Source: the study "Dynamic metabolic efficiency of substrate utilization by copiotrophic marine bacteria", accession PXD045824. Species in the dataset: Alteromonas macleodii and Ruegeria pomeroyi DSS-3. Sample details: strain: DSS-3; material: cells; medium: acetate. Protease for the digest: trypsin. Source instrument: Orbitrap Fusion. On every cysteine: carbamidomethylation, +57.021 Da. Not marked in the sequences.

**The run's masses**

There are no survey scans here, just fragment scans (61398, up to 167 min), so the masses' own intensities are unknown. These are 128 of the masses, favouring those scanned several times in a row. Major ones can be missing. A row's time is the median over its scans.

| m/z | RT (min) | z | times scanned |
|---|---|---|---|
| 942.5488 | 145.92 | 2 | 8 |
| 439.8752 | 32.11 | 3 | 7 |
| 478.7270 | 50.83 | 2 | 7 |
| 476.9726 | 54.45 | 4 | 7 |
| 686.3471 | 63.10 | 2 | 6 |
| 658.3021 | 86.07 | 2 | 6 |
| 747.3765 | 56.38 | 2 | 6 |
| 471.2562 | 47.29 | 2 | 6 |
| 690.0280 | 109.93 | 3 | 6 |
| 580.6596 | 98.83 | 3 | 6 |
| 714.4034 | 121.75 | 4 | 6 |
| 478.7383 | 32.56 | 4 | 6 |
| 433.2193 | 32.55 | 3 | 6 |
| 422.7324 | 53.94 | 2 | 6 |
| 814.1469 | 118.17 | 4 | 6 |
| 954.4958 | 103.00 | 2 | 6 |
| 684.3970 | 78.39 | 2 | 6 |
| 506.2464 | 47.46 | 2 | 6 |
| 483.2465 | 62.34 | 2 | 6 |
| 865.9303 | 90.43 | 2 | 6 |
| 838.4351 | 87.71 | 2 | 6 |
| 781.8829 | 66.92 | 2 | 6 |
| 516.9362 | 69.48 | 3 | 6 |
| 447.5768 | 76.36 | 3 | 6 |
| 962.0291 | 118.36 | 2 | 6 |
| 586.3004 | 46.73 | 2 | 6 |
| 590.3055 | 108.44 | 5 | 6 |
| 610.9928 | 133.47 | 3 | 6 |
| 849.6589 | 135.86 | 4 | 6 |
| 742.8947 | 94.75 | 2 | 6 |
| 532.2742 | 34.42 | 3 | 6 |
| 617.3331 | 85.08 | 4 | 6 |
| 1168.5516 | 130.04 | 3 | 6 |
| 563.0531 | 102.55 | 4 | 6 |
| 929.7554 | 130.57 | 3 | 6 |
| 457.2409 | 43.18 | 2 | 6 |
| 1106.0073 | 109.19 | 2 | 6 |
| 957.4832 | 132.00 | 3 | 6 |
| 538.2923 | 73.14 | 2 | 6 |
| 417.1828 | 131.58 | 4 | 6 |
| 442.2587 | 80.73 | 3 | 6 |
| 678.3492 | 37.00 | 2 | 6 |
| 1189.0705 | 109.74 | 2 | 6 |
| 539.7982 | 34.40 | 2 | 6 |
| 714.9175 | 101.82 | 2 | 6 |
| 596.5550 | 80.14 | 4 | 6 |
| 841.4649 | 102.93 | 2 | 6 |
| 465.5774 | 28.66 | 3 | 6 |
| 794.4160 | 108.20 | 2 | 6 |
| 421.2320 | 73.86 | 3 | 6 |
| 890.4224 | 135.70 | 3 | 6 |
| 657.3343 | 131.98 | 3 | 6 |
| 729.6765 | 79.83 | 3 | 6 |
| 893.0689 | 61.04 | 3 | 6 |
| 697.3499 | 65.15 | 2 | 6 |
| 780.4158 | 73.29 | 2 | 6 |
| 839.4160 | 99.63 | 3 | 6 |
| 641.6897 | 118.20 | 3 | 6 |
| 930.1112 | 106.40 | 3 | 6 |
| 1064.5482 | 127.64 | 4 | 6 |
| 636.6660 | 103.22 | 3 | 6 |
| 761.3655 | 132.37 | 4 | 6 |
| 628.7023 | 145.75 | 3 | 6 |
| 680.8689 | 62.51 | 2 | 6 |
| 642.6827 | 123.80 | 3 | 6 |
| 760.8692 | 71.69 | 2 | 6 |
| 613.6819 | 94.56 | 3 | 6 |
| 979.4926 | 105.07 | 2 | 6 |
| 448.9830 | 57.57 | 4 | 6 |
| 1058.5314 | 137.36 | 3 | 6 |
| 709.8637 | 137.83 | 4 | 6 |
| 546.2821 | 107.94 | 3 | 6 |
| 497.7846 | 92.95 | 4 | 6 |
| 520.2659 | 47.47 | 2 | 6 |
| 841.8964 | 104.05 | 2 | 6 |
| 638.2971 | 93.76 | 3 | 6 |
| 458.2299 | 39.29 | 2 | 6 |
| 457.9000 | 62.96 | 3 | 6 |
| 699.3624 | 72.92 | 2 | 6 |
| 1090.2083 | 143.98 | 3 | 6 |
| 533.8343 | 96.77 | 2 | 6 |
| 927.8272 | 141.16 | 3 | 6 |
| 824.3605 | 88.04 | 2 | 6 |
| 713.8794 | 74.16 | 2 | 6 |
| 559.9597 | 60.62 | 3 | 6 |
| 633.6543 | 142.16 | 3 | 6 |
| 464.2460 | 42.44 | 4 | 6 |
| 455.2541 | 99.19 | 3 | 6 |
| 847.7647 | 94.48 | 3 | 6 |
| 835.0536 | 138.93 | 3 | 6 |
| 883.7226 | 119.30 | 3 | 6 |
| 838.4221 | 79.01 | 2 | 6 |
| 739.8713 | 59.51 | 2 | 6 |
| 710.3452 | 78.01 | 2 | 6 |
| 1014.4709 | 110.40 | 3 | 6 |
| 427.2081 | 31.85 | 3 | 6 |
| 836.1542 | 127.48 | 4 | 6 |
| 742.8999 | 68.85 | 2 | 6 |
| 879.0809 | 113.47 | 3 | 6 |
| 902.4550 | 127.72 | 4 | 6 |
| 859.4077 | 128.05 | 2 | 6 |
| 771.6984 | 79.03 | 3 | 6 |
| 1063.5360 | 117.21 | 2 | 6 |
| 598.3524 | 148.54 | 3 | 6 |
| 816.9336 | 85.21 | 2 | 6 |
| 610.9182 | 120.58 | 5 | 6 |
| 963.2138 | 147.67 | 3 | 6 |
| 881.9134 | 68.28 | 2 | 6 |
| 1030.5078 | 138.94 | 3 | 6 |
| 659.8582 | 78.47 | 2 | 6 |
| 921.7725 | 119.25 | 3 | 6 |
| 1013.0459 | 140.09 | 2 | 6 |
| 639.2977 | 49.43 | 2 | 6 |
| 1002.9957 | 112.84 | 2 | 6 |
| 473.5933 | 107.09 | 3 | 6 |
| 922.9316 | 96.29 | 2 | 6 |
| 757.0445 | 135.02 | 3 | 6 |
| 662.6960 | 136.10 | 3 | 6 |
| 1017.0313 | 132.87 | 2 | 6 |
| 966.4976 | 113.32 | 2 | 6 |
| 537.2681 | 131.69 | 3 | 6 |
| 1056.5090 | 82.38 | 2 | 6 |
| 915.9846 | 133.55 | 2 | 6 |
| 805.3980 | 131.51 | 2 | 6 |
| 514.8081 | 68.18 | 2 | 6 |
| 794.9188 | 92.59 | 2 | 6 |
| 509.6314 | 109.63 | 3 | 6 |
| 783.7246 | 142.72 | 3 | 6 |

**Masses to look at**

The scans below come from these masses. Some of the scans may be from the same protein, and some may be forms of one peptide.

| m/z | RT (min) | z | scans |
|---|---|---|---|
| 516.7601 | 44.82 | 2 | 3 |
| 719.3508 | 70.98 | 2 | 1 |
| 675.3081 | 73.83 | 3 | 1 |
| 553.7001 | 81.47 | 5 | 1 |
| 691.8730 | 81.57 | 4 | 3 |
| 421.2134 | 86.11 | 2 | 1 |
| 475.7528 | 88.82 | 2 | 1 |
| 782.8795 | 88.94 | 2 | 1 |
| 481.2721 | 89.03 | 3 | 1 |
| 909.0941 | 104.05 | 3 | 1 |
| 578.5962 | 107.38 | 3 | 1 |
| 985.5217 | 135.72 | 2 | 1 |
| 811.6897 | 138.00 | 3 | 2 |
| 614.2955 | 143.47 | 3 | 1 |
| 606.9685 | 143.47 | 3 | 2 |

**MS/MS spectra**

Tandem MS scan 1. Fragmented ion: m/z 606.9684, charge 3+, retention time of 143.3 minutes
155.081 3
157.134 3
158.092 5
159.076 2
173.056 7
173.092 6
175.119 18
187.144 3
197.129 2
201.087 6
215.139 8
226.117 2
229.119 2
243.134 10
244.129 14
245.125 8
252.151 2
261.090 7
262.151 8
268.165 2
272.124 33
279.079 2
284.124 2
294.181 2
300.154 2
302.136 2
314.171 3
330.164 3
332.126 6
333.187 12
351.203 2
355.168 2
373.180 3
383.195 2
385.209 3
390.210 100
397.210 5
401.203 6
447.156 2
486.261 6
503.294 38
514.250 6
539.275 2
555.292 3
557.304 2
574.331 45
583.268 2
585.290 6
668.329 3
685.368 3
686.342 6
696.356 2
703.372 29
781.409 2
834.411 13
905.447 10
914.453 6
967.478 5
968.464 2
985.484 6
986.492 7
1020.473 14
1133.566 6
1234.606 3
Likeliest peptide: DGVLEATLDAMEALGASR
Confidence in the match: high, 99%
Other possibilities: none
Identified fragments: 175.12: y1, 262.15: y2, 333.19: y3, 390.21: y4, 503.29: y5, 252.15: y5^2+, 574.33: y6, 703.37: y7, 834.41: y8, 905.45: y9, 1020.47: y10, 1133.57: y11, 1234.61: y12, 173.06: b2, 272.12: b3, 385.21: b4, 514.25: b5, 585.29: b6, 686.34: b7, 914.45: b9, 985.48: b10, 158.09: y1-NH3, 245.13: y2-NH3, 373.18: y4-NH3, 486.26: y5-NH3, 557.30: y6-NH3, 685.37: y7-H2O, 668.33: b7-H2O, 781.41: b8-H2O, 967.48: b10-H2O, 244.13: a3, 155.08: int(AT-H2O), 159.08: int(AS), 173.09: int(AT), 187.14: int(TL-CO), 197.13: int(TL-H2O), 201.09: int(EA), 215.14: int(TL), 229.12: int(LD), 243.13: int(LE), 261.09: int(ME), 284.12: int(EAT-H2O), 300.15: int(LDA), 302.14: int(EAT), 314.17: int(LEA), 330.16: int(TLD), 332.13: int(AME), 401.20: int(ATLD), 447.16: int(DAME), 986.49: b10 isotope

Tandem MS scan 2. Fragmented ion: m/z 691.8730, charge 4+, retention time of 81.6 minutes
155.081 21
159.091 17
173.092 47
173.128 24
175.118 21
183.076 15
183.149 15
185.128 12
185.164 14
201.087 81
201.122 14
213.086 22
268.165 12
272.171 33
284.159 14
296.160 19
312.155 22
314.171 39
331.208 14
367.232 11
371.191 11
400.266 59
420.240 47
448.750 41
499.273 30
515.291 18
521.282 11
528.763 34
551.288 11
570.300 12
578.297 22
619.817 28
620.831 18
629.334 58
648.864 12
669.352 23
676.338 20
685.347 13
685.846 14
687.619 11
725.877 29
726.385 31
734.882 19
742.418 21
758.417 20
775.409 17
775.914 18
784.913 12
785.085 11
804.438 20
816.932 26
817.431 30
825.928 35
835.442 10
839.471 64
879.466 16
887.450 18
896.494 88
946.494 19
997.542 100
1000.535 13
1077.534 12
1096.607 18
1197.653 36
Likeliest peptide: EALVGVHQVHSPDVVTVTGPLNDKPR
Confidence in the match: high, 99%
Other possibilities: none
Identified fragments: 175.12: y1, 272.17: y2, 400.27: y3, 515.29: y4, 629.33: y5, 742.42: y6, 839.47: y7, 420.24: y7^2+, 896.49: y8, 448.75: y8^2+, 997.54: y9, 499.27: y9^2+, 1096.61: y10, 1197.65: y11, 648.86: y12^2+, 804.44: y15^2+, 201.09: b2, 314.17: b3, 685.35: b13^2+, 734.88: b14^2+, 879.47: y8-NH3, 183.08: b2-H2O, 296.16: b3-H2O, 570.30: b11-H2O^2+, 676.34: b13-H2O^2+, 725.88: b14-H2O^2+, 775.41: b15-H2O^2+, 825.93: b16-H2O^2+, 173.09: a2, 687.62: precursor-NH3^4+, 155.08: int(GP), 173.13: int(VT-CO), 185.13: int(AL), 201.12: int(VT), 213.09: int(PD), 268.17: int(GPL), 312.16: int(PDV), 685.85: b13^2+ isotope, 726.39: b14-H2O^2+ isotope, 775.91: b15-H2O^2+ isotope

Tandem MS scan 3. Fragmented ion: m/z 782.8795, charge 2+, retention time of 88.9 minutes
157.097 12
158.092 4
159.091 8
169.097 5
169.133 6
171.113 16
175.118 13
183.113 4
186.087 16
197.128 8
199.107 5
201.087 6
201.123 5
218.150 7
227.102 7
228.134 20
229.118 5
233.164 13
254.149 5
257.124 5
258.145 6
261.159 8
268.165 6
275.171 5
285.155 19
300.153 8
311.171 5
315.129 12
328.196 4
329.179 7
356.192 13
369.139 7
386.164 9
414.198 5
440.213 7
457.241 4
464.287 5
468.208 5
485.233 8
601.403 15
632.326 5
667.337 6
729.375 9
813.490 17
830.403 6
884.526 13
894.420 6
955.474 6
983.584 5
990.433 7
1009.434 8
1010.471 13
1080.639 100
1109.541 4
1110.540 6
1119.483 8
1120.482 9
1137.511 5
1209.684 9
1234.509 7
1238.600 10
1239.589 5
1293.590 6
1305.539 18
Likeliest peptide: ASIGVQDFDDEIQK
Confidence in the match: fairly high, 90%
Other possibilities: none
Identified fragments: 275.17: y2, 632.33: y5, 894.42: y7, 1009.43: y8, 1137.51: y9, 1293.59: y11, 329.18: b4, 258.15: y2-NH3, 1119.48: y9-H2O, 1120.48: y9-NH3, 254.15: b3-H2O, 311.17: b4-H2O
Probable co-eluting peptide: VANAEPVAPDLVLTR, charge 2, m/z 782.94; its peaks: 171.11: b2, 175.12: y1, 285.16: b3, 356.19: b4, 485.23: b5, 601.40: y5, 983.58: y9, 1080.64: y10, 1209.68: y11

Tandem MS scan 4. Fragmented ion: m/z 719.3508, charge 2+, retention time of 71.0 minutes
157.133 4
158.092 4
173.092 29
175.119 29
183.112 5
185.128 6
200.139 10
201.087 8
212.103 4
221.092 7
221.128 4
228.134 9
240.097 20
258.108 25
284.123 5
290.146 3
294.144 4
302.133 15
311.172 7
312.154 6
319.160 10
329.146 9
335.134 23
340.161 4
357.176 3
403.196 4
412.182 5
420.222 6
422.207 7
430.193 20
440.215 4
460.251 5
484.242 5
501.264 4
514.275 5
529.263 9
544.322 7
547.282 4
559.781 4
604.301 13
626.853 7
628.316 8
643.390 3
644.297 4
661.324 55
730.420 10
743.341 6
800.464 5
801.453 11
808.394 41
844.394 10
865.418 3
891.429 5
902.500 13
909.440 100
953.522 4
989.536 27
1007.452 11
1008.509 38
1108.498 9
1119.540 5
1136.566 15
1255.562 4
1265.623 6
Likeliest peptide: TAEQVTFGGSGLDR
Confidence in the match: high, 99%
Other possibilities: none
Identified fragments: 175.12: y1, 290.15: y2, 460.25: y4, 547.28: y5, 604.30: y6, 661.32: y7, 808.39: y8, 909.44: y9, 1008.51: y10, 1136.57: y11, 173.09: b2, 302.13: b3, 430.19: b4, 529.26: b5, 158.09: y1-NH3, 644.30: y7-NH3, 1119.54: y11-NH3, 559.78: y11-H2O^2+, 284.12: b3-H2O, 412.18: b4-H2O, 501.26: a5, 200.14: int(QV-CO), 201.09: int(AE), 228.13: int(QV), 240.10: int(EQ-H2O), 258.11: int(EQ), 329.15: int(AEQ), 357.18: int(EQV)
Probable co-eluting peptide: IAFTYTDNPNGAR, charge 2, m/z 720.35; its peaks: 185.13: b2, 514.28: y5, 628.32: y6, 743.34: y7, 844.39: y8, 1007.45: y9, 1108.50: y10, 1255.56: y11

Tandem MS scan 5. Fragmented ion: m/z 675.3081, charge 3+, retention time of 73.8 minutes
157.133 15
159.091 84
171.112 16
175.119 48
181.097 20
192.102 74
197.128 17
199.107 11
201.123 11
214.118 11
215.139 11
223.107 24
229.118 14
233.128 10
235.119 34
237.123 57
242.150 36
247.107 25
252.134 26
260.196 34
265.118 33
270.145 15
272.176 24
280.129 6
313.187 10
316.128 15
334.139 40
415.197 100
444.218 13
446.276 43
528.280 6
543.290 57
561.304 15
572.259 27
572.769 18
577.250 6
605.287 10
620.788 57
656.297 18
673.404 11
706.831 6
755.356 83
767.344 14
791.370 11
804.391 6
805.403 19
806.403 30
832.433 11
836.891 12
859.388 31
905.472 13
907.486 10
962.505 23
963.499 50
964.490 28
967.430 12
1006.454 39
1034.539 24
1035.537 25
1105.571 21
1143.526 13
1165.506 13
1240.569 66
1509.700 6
Likeliest peptide: YTSYPTAPHFSNDVGPDR
Confidence in the match: high, 99%
Other possibilities: none
Identified fragments: 175.12: y1, 444.22: y4, 543.29: y5, 859.39: y8, 1006.45: y9, 1143.53: y10, 572.26: y10^2+, 1240.57: y11, 620.79: y11^2+, 656.30: y12^2+, 706.83: y13^2+, 1509.70: y14, 755.36: y14^2+, 836.89: y15^2+, 265.12: b2, 247.11: b2-H2O, 334.14: b3-H2O, 237.12: a2, 252.13: int(PTA-H2O), 270.15: int(PTA)

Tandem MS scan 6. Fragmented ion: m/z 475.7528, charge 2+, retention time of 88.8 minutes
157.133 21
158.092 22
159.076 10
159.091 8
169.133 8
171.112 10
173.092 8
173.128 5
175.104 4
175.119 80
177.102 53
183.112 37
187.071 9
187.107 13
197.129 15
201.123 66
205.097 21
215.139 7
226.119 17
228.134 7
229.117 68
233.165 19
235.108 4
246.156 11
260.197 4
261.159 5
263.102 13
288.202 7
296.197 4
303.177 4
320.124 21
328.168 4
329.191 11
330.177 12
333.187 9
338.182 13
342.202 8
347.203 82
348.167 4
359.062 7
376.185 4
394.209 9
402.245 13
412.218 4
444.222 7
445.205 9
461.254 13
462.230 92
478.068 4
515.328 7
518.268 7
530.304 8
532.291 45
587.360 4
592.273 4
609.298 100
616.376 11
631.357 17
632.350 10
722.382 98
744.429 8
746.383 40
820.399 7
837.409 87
Likeliest peptide: LDLFDTAR
Confidence in the match: fairly high, 90%
Other possibilities: none
Identified fragments: 175.12: y1, 246.16: y2, 347.20: y3, 462.23: y4, 609.30: y5, 722.38: y6, 837.41: y7, 229.12: b2, 342.20: b3, 158.09: y1-NH3, 329.19: y3-H2O, 330.18: y3-NH3, 444.22: y4-H2O, 445.21: y4-NH3, 592.27: y5-NH3, 201.12: a2, 173.09: int(TA), 233.17: int(LF-CO), 235.11: int(FD-CO), 261.16: int(LF), 263.10: int(FD), 376.19: int(DLF)

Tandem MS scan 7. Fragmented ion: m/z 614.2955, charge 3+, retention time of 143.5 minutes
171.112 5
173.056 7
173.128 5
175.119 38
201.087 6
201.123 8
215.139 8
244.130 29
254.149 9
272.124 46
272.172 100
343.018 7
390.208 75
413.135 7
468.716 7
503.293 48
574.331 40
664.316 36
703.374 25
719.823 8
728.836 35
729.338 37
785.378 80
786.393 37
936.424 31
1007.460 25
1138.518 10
Relative to scan 1, this peptide measures about 21.98 Da heavier. Recurring here: scan 1's b2, b3, y1, y4, y5, y6 and y7. Shifted by that mass: that scan's b9 to 936.42, b10 to 1007.46.
Likeliest peptide: DGVLEATLDAMEALGASR plus a sodium ion in place of a proton (+21.982 Da), site not determined
Confidence in the match: fairly high, 90%
Other possibilities: none
Identified fragments: 175.12: y1, 390.21: y4, 503.29: y5, 574.33: y6, 703.37: y7, 664.32: y13^2+, 728.84: y14^2+, 785.38: y15^2+, 173.06: b2, 272.12: b3, 936.42: b9, 1007.46: b10, 1138.52: b11, 719.82: y14-H2O^2+, 244.13: a3, 171.11: int(LG), 201.09: int(EA), 215.14: int(TL), 729.34: y14^2+ isotope

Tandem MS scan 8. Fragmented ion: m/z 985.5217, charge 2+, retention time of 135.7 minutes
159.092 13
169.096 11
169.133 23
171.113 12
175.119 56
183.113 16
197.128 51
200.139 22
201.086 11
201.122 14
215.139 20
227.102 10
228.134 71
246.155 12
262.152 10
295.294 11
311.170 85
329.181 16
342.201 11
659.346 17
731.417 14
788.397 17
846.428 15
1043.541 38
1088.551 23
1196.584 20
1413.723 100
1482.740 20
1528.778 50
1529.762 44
Likeliest peptide: NLTIDPVEIEDAIWVSR
Confidence in the match: fairly high, 90%
Other possibilities: none
Identified fragments: 175.12: y1, 262.15: y2, 731.42: y6, 1413.72: y12, 228.13: b2, 329.18: b3, 311.17: b3-H2O, 200.14: a2, 169.13: int(PV-CO), 197.13: int(PV), 215.14: int(LT), 342.20: int(VEI), 159.09: imm W

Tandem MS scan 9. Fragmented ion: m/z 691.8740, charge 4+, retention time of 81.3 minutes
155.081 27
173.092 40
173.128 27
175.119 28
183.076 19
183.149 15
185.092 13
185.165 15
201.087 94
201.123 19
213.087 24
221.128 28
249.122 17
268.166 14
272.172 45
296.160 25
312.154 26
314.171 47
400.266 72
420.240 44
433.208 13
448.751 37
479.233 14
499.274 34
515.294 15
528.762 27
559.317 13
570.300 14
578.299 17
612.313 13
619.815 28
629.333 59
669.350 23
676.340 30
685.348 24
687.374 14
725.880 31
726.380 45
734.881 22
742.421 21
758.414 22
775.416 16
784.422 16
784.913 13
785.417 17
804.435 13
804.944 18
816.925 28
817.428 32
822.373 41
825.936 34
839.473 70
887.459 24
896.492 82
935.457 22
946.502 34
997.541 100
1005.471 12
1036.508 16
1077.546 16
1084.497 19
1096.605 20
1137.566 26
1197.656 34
The same precursor as scan 2 and at about the same time. The peaks in common include scan 2's y7^2+, y8, y8^2+, y9, y9^2+, y10, y11 and y15^2+.
Likeliest peptide: EALVGVHQVHSPDVVTVTGPLNDKPR
Confidence in the match: high, 99%
Other possibilities: none
Identified fragments: 175.12: y1, 272.17: y2, 400.27: y3, 515.29: y4, 629.33: y5, 742.42: y6, 839.47: y7, 420.24: y7^2+, 896.49: y8, 448.75: y8^2+, 997.54: y9, 499.27: y9^2+, 1096.61: y10, 1197.66: y11, 804.44: y15^2+, 201.09: b2, 314.17: b3, 685.35: b13^2+, 734.88: b14^2+, 784.42: b15^2+, 612.31: y5-NH3, 183.08: b2-H2O, 296.16: b3-H2O, 817.43: b8-NH3, 570.30: b11-H2O^2+, 676.34: b13-H2O^2+, 725.88: b14-H2O^2+, 775.42: b15-H2O^2+, 825.94: b16-H2O^2+, 173.09: a2, 687.37: precursor-H2O^4+, 155.08: int(GP), 173.13: int(VT-CO), 185.09: int(SP), 201.12: int(VT), 213.09: int(PD), 268.17: int(GPL), 312.15: int(PDV), 726.38: b14-H2O^2+ isotope

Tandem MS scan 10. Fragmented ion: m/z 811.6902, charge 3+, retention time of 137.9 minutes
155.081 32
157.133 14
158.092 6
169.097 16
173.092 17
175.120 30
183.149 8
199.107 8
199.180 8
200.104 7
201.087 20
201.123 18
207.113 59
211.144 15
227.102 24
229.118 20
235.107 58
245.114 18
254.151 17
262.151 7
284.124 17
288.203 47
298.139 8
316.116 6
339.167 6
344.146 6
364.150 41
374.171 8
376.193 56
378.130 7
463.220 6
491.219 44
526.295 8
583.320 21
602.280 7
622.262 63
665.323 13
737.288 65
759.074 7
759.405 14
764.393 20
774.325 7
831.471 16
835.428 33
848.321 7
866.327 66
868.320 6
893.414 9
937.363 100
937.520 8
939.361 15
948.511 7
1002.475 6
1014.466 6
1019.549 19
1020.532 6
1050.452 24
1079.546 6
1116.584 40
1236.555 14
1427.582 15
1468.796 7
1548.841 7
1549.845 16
Likeliest peptide: AYEVGPEFLDDFLAEDMDNSR
Confidence in the match: high, 99%
Other possibilities: none
Identified fragments: 175.12: y1, 262.15: y2, 376.19: y3, 491.22: y4, 622.26: y5, 737.29: y6, 866.33: y7, 937.36: y8, 1050.45: y9, 1427.58: y12, 235.11: b2, 364.15: b3, 463.22: b4, 893.41: b8, 1236.56: b11, 158.09: y1-NH3, 848.32: y7-H2O, 207.11: a2, 155.08: int(GP), 173.09: int(AE-CO), 199.11: int(PE-CO), 201.09: int(AE), 201.12: int(EV-CO), 227.10: int(PE), 229.12: int(EV), 254.15: int(VGP), 284.12: int(GPE), 316.12: int(AED), 344.15: int(LDD), 374.17: int(PEF), 378.13: int(DDF), 602.28: int(PEFLD)

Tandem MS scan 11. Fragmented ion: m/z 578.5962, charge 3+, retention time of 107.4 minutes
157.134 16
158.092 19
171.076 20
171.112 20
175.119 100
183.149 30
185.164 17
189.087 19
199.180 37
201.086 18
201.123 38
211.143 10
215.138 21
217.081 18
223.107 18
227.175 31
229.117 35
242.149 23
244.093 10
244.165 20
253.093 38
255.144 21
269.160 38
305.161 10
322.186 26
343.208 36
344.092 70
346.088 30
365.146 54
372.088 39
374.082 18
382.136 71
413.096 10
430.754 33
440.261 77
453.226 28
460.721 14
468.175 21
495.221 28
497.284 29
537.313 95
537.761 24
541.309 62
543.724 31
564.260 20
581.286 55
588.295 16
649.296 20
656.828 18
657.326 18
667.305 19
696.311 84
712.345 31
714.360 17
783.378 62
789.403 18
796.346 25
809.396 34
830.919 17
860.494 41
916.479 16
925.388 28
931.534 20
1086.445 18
Likeliest peptide: DHEITAEELDQMFR
Confidence in the match: high, 99%
Other possibilities: none
Identified fragments: 175.12: y1, 322.19: y2, 453.23: y3, 581.29: y4, 696.31: y5, 809.40: y6, 253.09: b2, 382.14: b3, 495.22: b4, 667.31: b6, 796.35: b7, 925.39: b8, 158.09: y1-NH3, 305.16: y2-NH3, 564.26: y4-NH3, 460.72: y7-H2O^2+, 649.30: b6-H2O

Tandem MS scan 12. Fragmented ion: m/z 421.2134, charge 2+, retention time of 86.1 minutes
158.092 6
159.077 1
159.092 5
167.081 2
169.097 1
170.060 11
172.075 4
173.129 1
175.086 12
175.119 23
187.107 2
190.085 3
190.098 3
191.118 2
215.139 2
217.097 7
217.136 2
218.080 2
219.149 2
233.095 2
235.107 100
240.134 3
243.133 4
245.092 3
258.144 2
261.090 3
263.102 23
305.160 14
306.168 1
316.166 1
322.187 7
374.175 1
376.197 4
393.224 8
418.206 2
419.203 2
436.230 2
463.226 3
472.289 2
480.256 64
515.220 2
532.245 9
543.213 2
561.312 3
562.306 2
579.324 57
Likeliest peptide: DFVSAFR
Confidence in the match: high, 99%
Other possibilities: none
Identified fragments: 175.12: y1, 322.19: y2, 393.22: y3, 480.26: y4, 579.32: y5, 263.10: b2, 158.09: y1-NH3, 305.16: y2-NH3, 376.20: y3-NH3, 463.23: y4-NH3, 561.31: y5-H2O, 245.09: b2-H2O, 235.11: a2, 159.08: int(SA), 169.10: int(VS-H2O), 187.11: int(VS), 240.13: int(VSA-H2O), 258.14: int(VSA)

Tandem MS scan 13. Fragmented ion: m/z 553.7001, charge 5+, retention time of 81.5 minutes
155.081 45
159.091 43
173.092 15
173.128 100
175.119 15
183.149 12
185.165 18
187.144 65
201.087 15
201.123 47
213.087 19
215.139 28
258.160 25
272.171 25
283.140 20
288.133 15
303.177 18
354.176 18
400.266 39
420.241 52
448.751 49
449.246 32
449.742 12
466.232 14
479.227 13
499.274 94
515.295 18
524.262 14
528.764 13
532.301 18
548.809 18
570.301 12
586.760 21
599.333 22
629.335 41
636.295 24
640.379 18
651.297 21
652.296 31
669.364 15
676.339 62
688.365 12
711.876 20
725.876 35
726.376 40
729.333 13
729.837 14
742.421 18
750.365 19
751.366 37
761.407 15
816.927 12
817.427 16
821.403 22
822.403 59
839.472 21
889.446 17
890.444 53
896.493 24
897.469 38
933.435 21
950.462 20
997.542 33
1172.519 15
Same neutral mass as scan 2, in a different charge state and at about the same time. Shared peaks include scan 2's y5, y6, y7, y7^2+, y8, y8^2+, y9 and y9^2+.
Likeliest peptide: EALVGVHQVHSPDVVTVTGPLNDKPR
Confidence in the match: fairly high, 90%
Other possibilities: none
Identified fragments: 175.12: y1, 272.17: y2, 400.27: y3, 515.30: y4, 629.34: y5, 742.42: y6, 839.47: y7, 420.24: y7^2+, 896.49: y8, 448.75: y8^2+, 997.54: y9, 499.27: y9^2+, 548.81: y10^2+, 599.33: y11^2+, 201.09: b2, 817.43: b8-NH3, 570.30: b11-H2O^2+, 676.34: b13-H2O^2+, 725.88: b14-H2O^2+, 173.09: a2, 726.38: b14-H2O^2+ isotope

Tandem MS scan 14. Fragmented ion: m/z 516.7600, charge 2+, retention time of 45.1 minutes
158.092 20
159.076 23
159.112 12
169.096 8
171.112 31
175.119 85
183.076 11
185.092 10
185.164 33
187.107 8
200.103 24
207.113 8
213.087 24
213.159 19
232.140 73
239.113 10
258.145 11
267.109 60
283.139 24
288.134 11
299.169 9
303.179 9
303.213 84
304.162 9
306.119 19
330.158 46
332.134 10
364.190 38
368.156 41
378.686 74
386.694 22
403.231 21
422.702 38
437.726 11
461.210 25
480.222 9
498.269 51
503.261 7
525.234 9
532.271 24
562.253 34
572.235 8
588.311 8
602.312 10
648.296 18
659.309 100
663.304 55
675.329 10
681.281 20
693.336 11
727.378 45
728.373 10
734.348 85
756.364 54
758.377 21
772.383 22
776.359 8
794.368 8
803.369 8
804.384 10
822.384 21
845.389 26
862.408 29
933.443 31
Likeliest peptide: VAQAMEVER
Confidence in the match: high, 99%
Other possibilities: none
Identified fragments: 175.12: y1, 304.16: y2, 403.23: y3, 532.27: y4, 663.30: y5, 734.35: y6, 862.41: y7, 933.44: y8, 171.11: b2, 299.17: b3, 158.09: y1-NH3, 845.39: y7-NH3, 422.70: y7-H2O^2+
Probable co-eluting peptide: HETPESLPPTGGDGR, charge 3, m/z 517.24; its peaks: 232.14: y2, 267.11: b2, 368.16: b3, 461.21: y5, 562.25: y6, 659.31: y7, 681.28: b6, 756.36: y8, 794.37: b7

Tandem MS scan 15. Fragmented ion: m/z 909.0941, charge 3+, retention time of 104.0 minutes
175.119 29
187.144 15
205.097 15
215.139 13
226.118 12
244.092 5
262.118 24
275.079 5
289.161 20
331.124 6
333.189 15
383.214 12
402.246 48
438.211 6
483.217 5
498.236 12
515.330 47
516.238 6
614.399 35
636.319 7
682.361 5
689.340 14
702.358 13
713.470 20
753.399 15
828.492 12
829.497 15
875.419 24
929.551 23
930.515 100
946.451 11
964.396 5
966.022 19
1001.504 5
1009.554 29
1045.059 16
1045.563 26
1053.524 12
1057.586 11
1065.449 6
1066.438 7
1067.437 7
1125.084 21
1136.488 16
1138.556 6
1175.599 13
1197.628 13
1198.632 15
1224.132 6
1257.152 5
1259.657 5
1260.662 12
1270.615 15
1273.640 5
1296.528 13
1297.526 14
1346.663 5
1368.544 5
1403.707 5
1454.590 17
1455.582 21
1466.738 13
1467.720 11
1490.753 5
Likeliest peptide: GGASSGVFAGLNCGSGSSDQTDVVILNR
Confidence in the match: fairly high, 90%
Other possibilities: none
Identified fragments: 175.12: y1, 289.16: y2, 402.25: y3, 515.33: y4, 614.40: y5, 713.47: y6, 828.49: y7, 929.55: y8, 1057.59: y9, 1259.66: y11, 1403.71: y13, 702.36: y13^2+, 1490.75: y14, 1270.62: y25^2+, 516.24: b7, 498.24: b7-H2O, 331.12: int(SDQ)
Probable co-eluting peptide: GFGVSACATCDGFFYR, charge 2, m/z 907.88; its peaks: 205.10: b2, 262.12: b3, 689.34: y5, 964.40: y7, 1065.45: y8, 1136.49: y9, 1454.59: y12

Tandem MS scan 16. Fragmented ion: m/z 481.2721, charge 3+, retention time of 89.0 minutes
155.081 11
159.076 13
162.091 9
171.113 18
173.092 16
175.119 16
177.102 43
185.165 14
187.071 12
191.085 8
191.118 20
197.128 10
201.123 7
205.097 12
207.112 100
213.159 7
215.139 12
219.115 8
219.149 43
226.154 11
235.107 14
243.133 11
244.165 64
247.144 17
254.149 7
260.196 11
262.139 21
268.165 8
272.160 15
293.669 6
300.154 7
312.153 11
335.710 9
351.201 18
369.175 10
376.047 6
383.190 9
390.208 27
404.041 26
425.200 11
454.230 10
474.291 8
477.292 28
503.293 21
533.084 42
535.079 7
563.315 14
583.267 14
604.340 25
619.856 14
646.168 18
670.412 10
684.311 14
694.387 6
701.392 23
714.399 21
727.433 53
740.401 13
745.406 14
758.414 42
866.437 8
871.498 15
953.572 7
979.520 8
Likeliest peptide: ADITAVIGPTISQR
Confidence in the match: high, 99%
Other possibilities: none
Identified fragments: 175.12: y1, 390.21: y3, 503.29: y4, 604.34: y5, 701.39: y6, 351.20: y6^2+, 758.41: y7, 871.50: y8, 187.07: b2, 300.15: b3, 293.67: y5-H2O^2+, 740.40: y7-H2O, 563.32: y11-NH3^2+, 619.86: y12-NH3^2+, 383.19: b4-H2O, 454.23: b5-H2O, 159.08: a2, 272.16: a3, 268.17: int(IGP)

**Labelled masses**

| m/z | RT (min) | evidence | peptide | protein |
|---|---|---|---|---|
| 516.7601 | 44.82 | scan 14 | VAQAMEVER | Purine nucleoside phosphorylase (Q5LUZ6) |
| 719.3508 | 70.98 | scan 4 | TAEQVTFGGSGLDR | NAD(+) diphosphatase (Q5LMM2) |
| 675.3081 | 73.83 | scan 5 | YTSYPTAPHFSNDVGPDR | hemN |
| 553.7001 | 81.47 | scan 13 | EALVGVHQVHSPDVVTVTGPLNDKPR | Purine nucleoside phosphorylase (Q5LUZ6) |
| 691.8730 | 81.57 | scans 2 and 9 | EALVGVHQVHSPDVVTVTGPLNDKPR | Purine nucleoside phosphorylase (Q5LUZ6) |
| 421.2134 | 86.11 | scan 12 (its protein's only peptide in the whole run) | DFVSAFR | SnoaL-like domain-containing protein (Q5LS60) (rests on one peptide) |
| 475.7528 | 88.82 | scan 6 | LDLFDTAR | hemN |
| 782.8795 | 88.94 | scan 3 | ASIGVQDFDDEIQK | hemN |
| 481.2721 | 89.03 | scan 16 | ADITAVIGPTISQR | Purine nucleoside phosphorylase (Q5LUZ6) |
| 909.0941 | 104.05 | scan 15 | GGASSGVFAGLNCGSGSSDQTDVVILNR | Purine nucleoside phosphorylase (Q5LUZ6) |
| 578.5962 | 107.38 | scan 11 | DHEITAEELDQMFR | hemN |
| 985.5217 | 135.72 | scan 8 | NLTIDPVEIEDAIWVSR | NAD(+) diphosphatase (Q5LMM2) |
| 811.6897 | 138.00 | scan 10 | AYEVGPEFLDDFLAEDMDNSR | Purine nucleoside phosphorylase (Q5LUZ6) |
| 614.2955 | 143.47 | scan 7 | DGVLEATLDAMEALGASR, carrying a sodium ion in place of a proton (+21.982 Da) at an undetermined site | Purine nucleoside phosphorylase (Q5LUZ6) |
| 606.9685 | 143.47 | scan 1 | DGVLEATLDAMEALGASR | Purine nucleoside phosphorylase (Q5LUZ6) |

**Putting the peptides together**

- Scans 1, 2, 7, 9, 10, 13, 14, 15 and 16: 6 peptides of Purine nucleoside phosphorylase (SPO0906, Q5LUZ6). These scans cover residues 23-50, 53-87 and 132-184 of its 251 residues.
- Scans 3, 5, 6 and 11: 4 peptides of Coproporphyrinogen-III oxidase (hemN, Q5LMN1). These scans cover residues 20-37, 166-179, 266-273 and 390-403 of its 451 residues.
- Scans 4 and 8: 2 peptides of NAD(+) diphosphatase (SPO3541, Q5LMM2). These scans cover residues 3-16 and 275-291 of its 327 residues.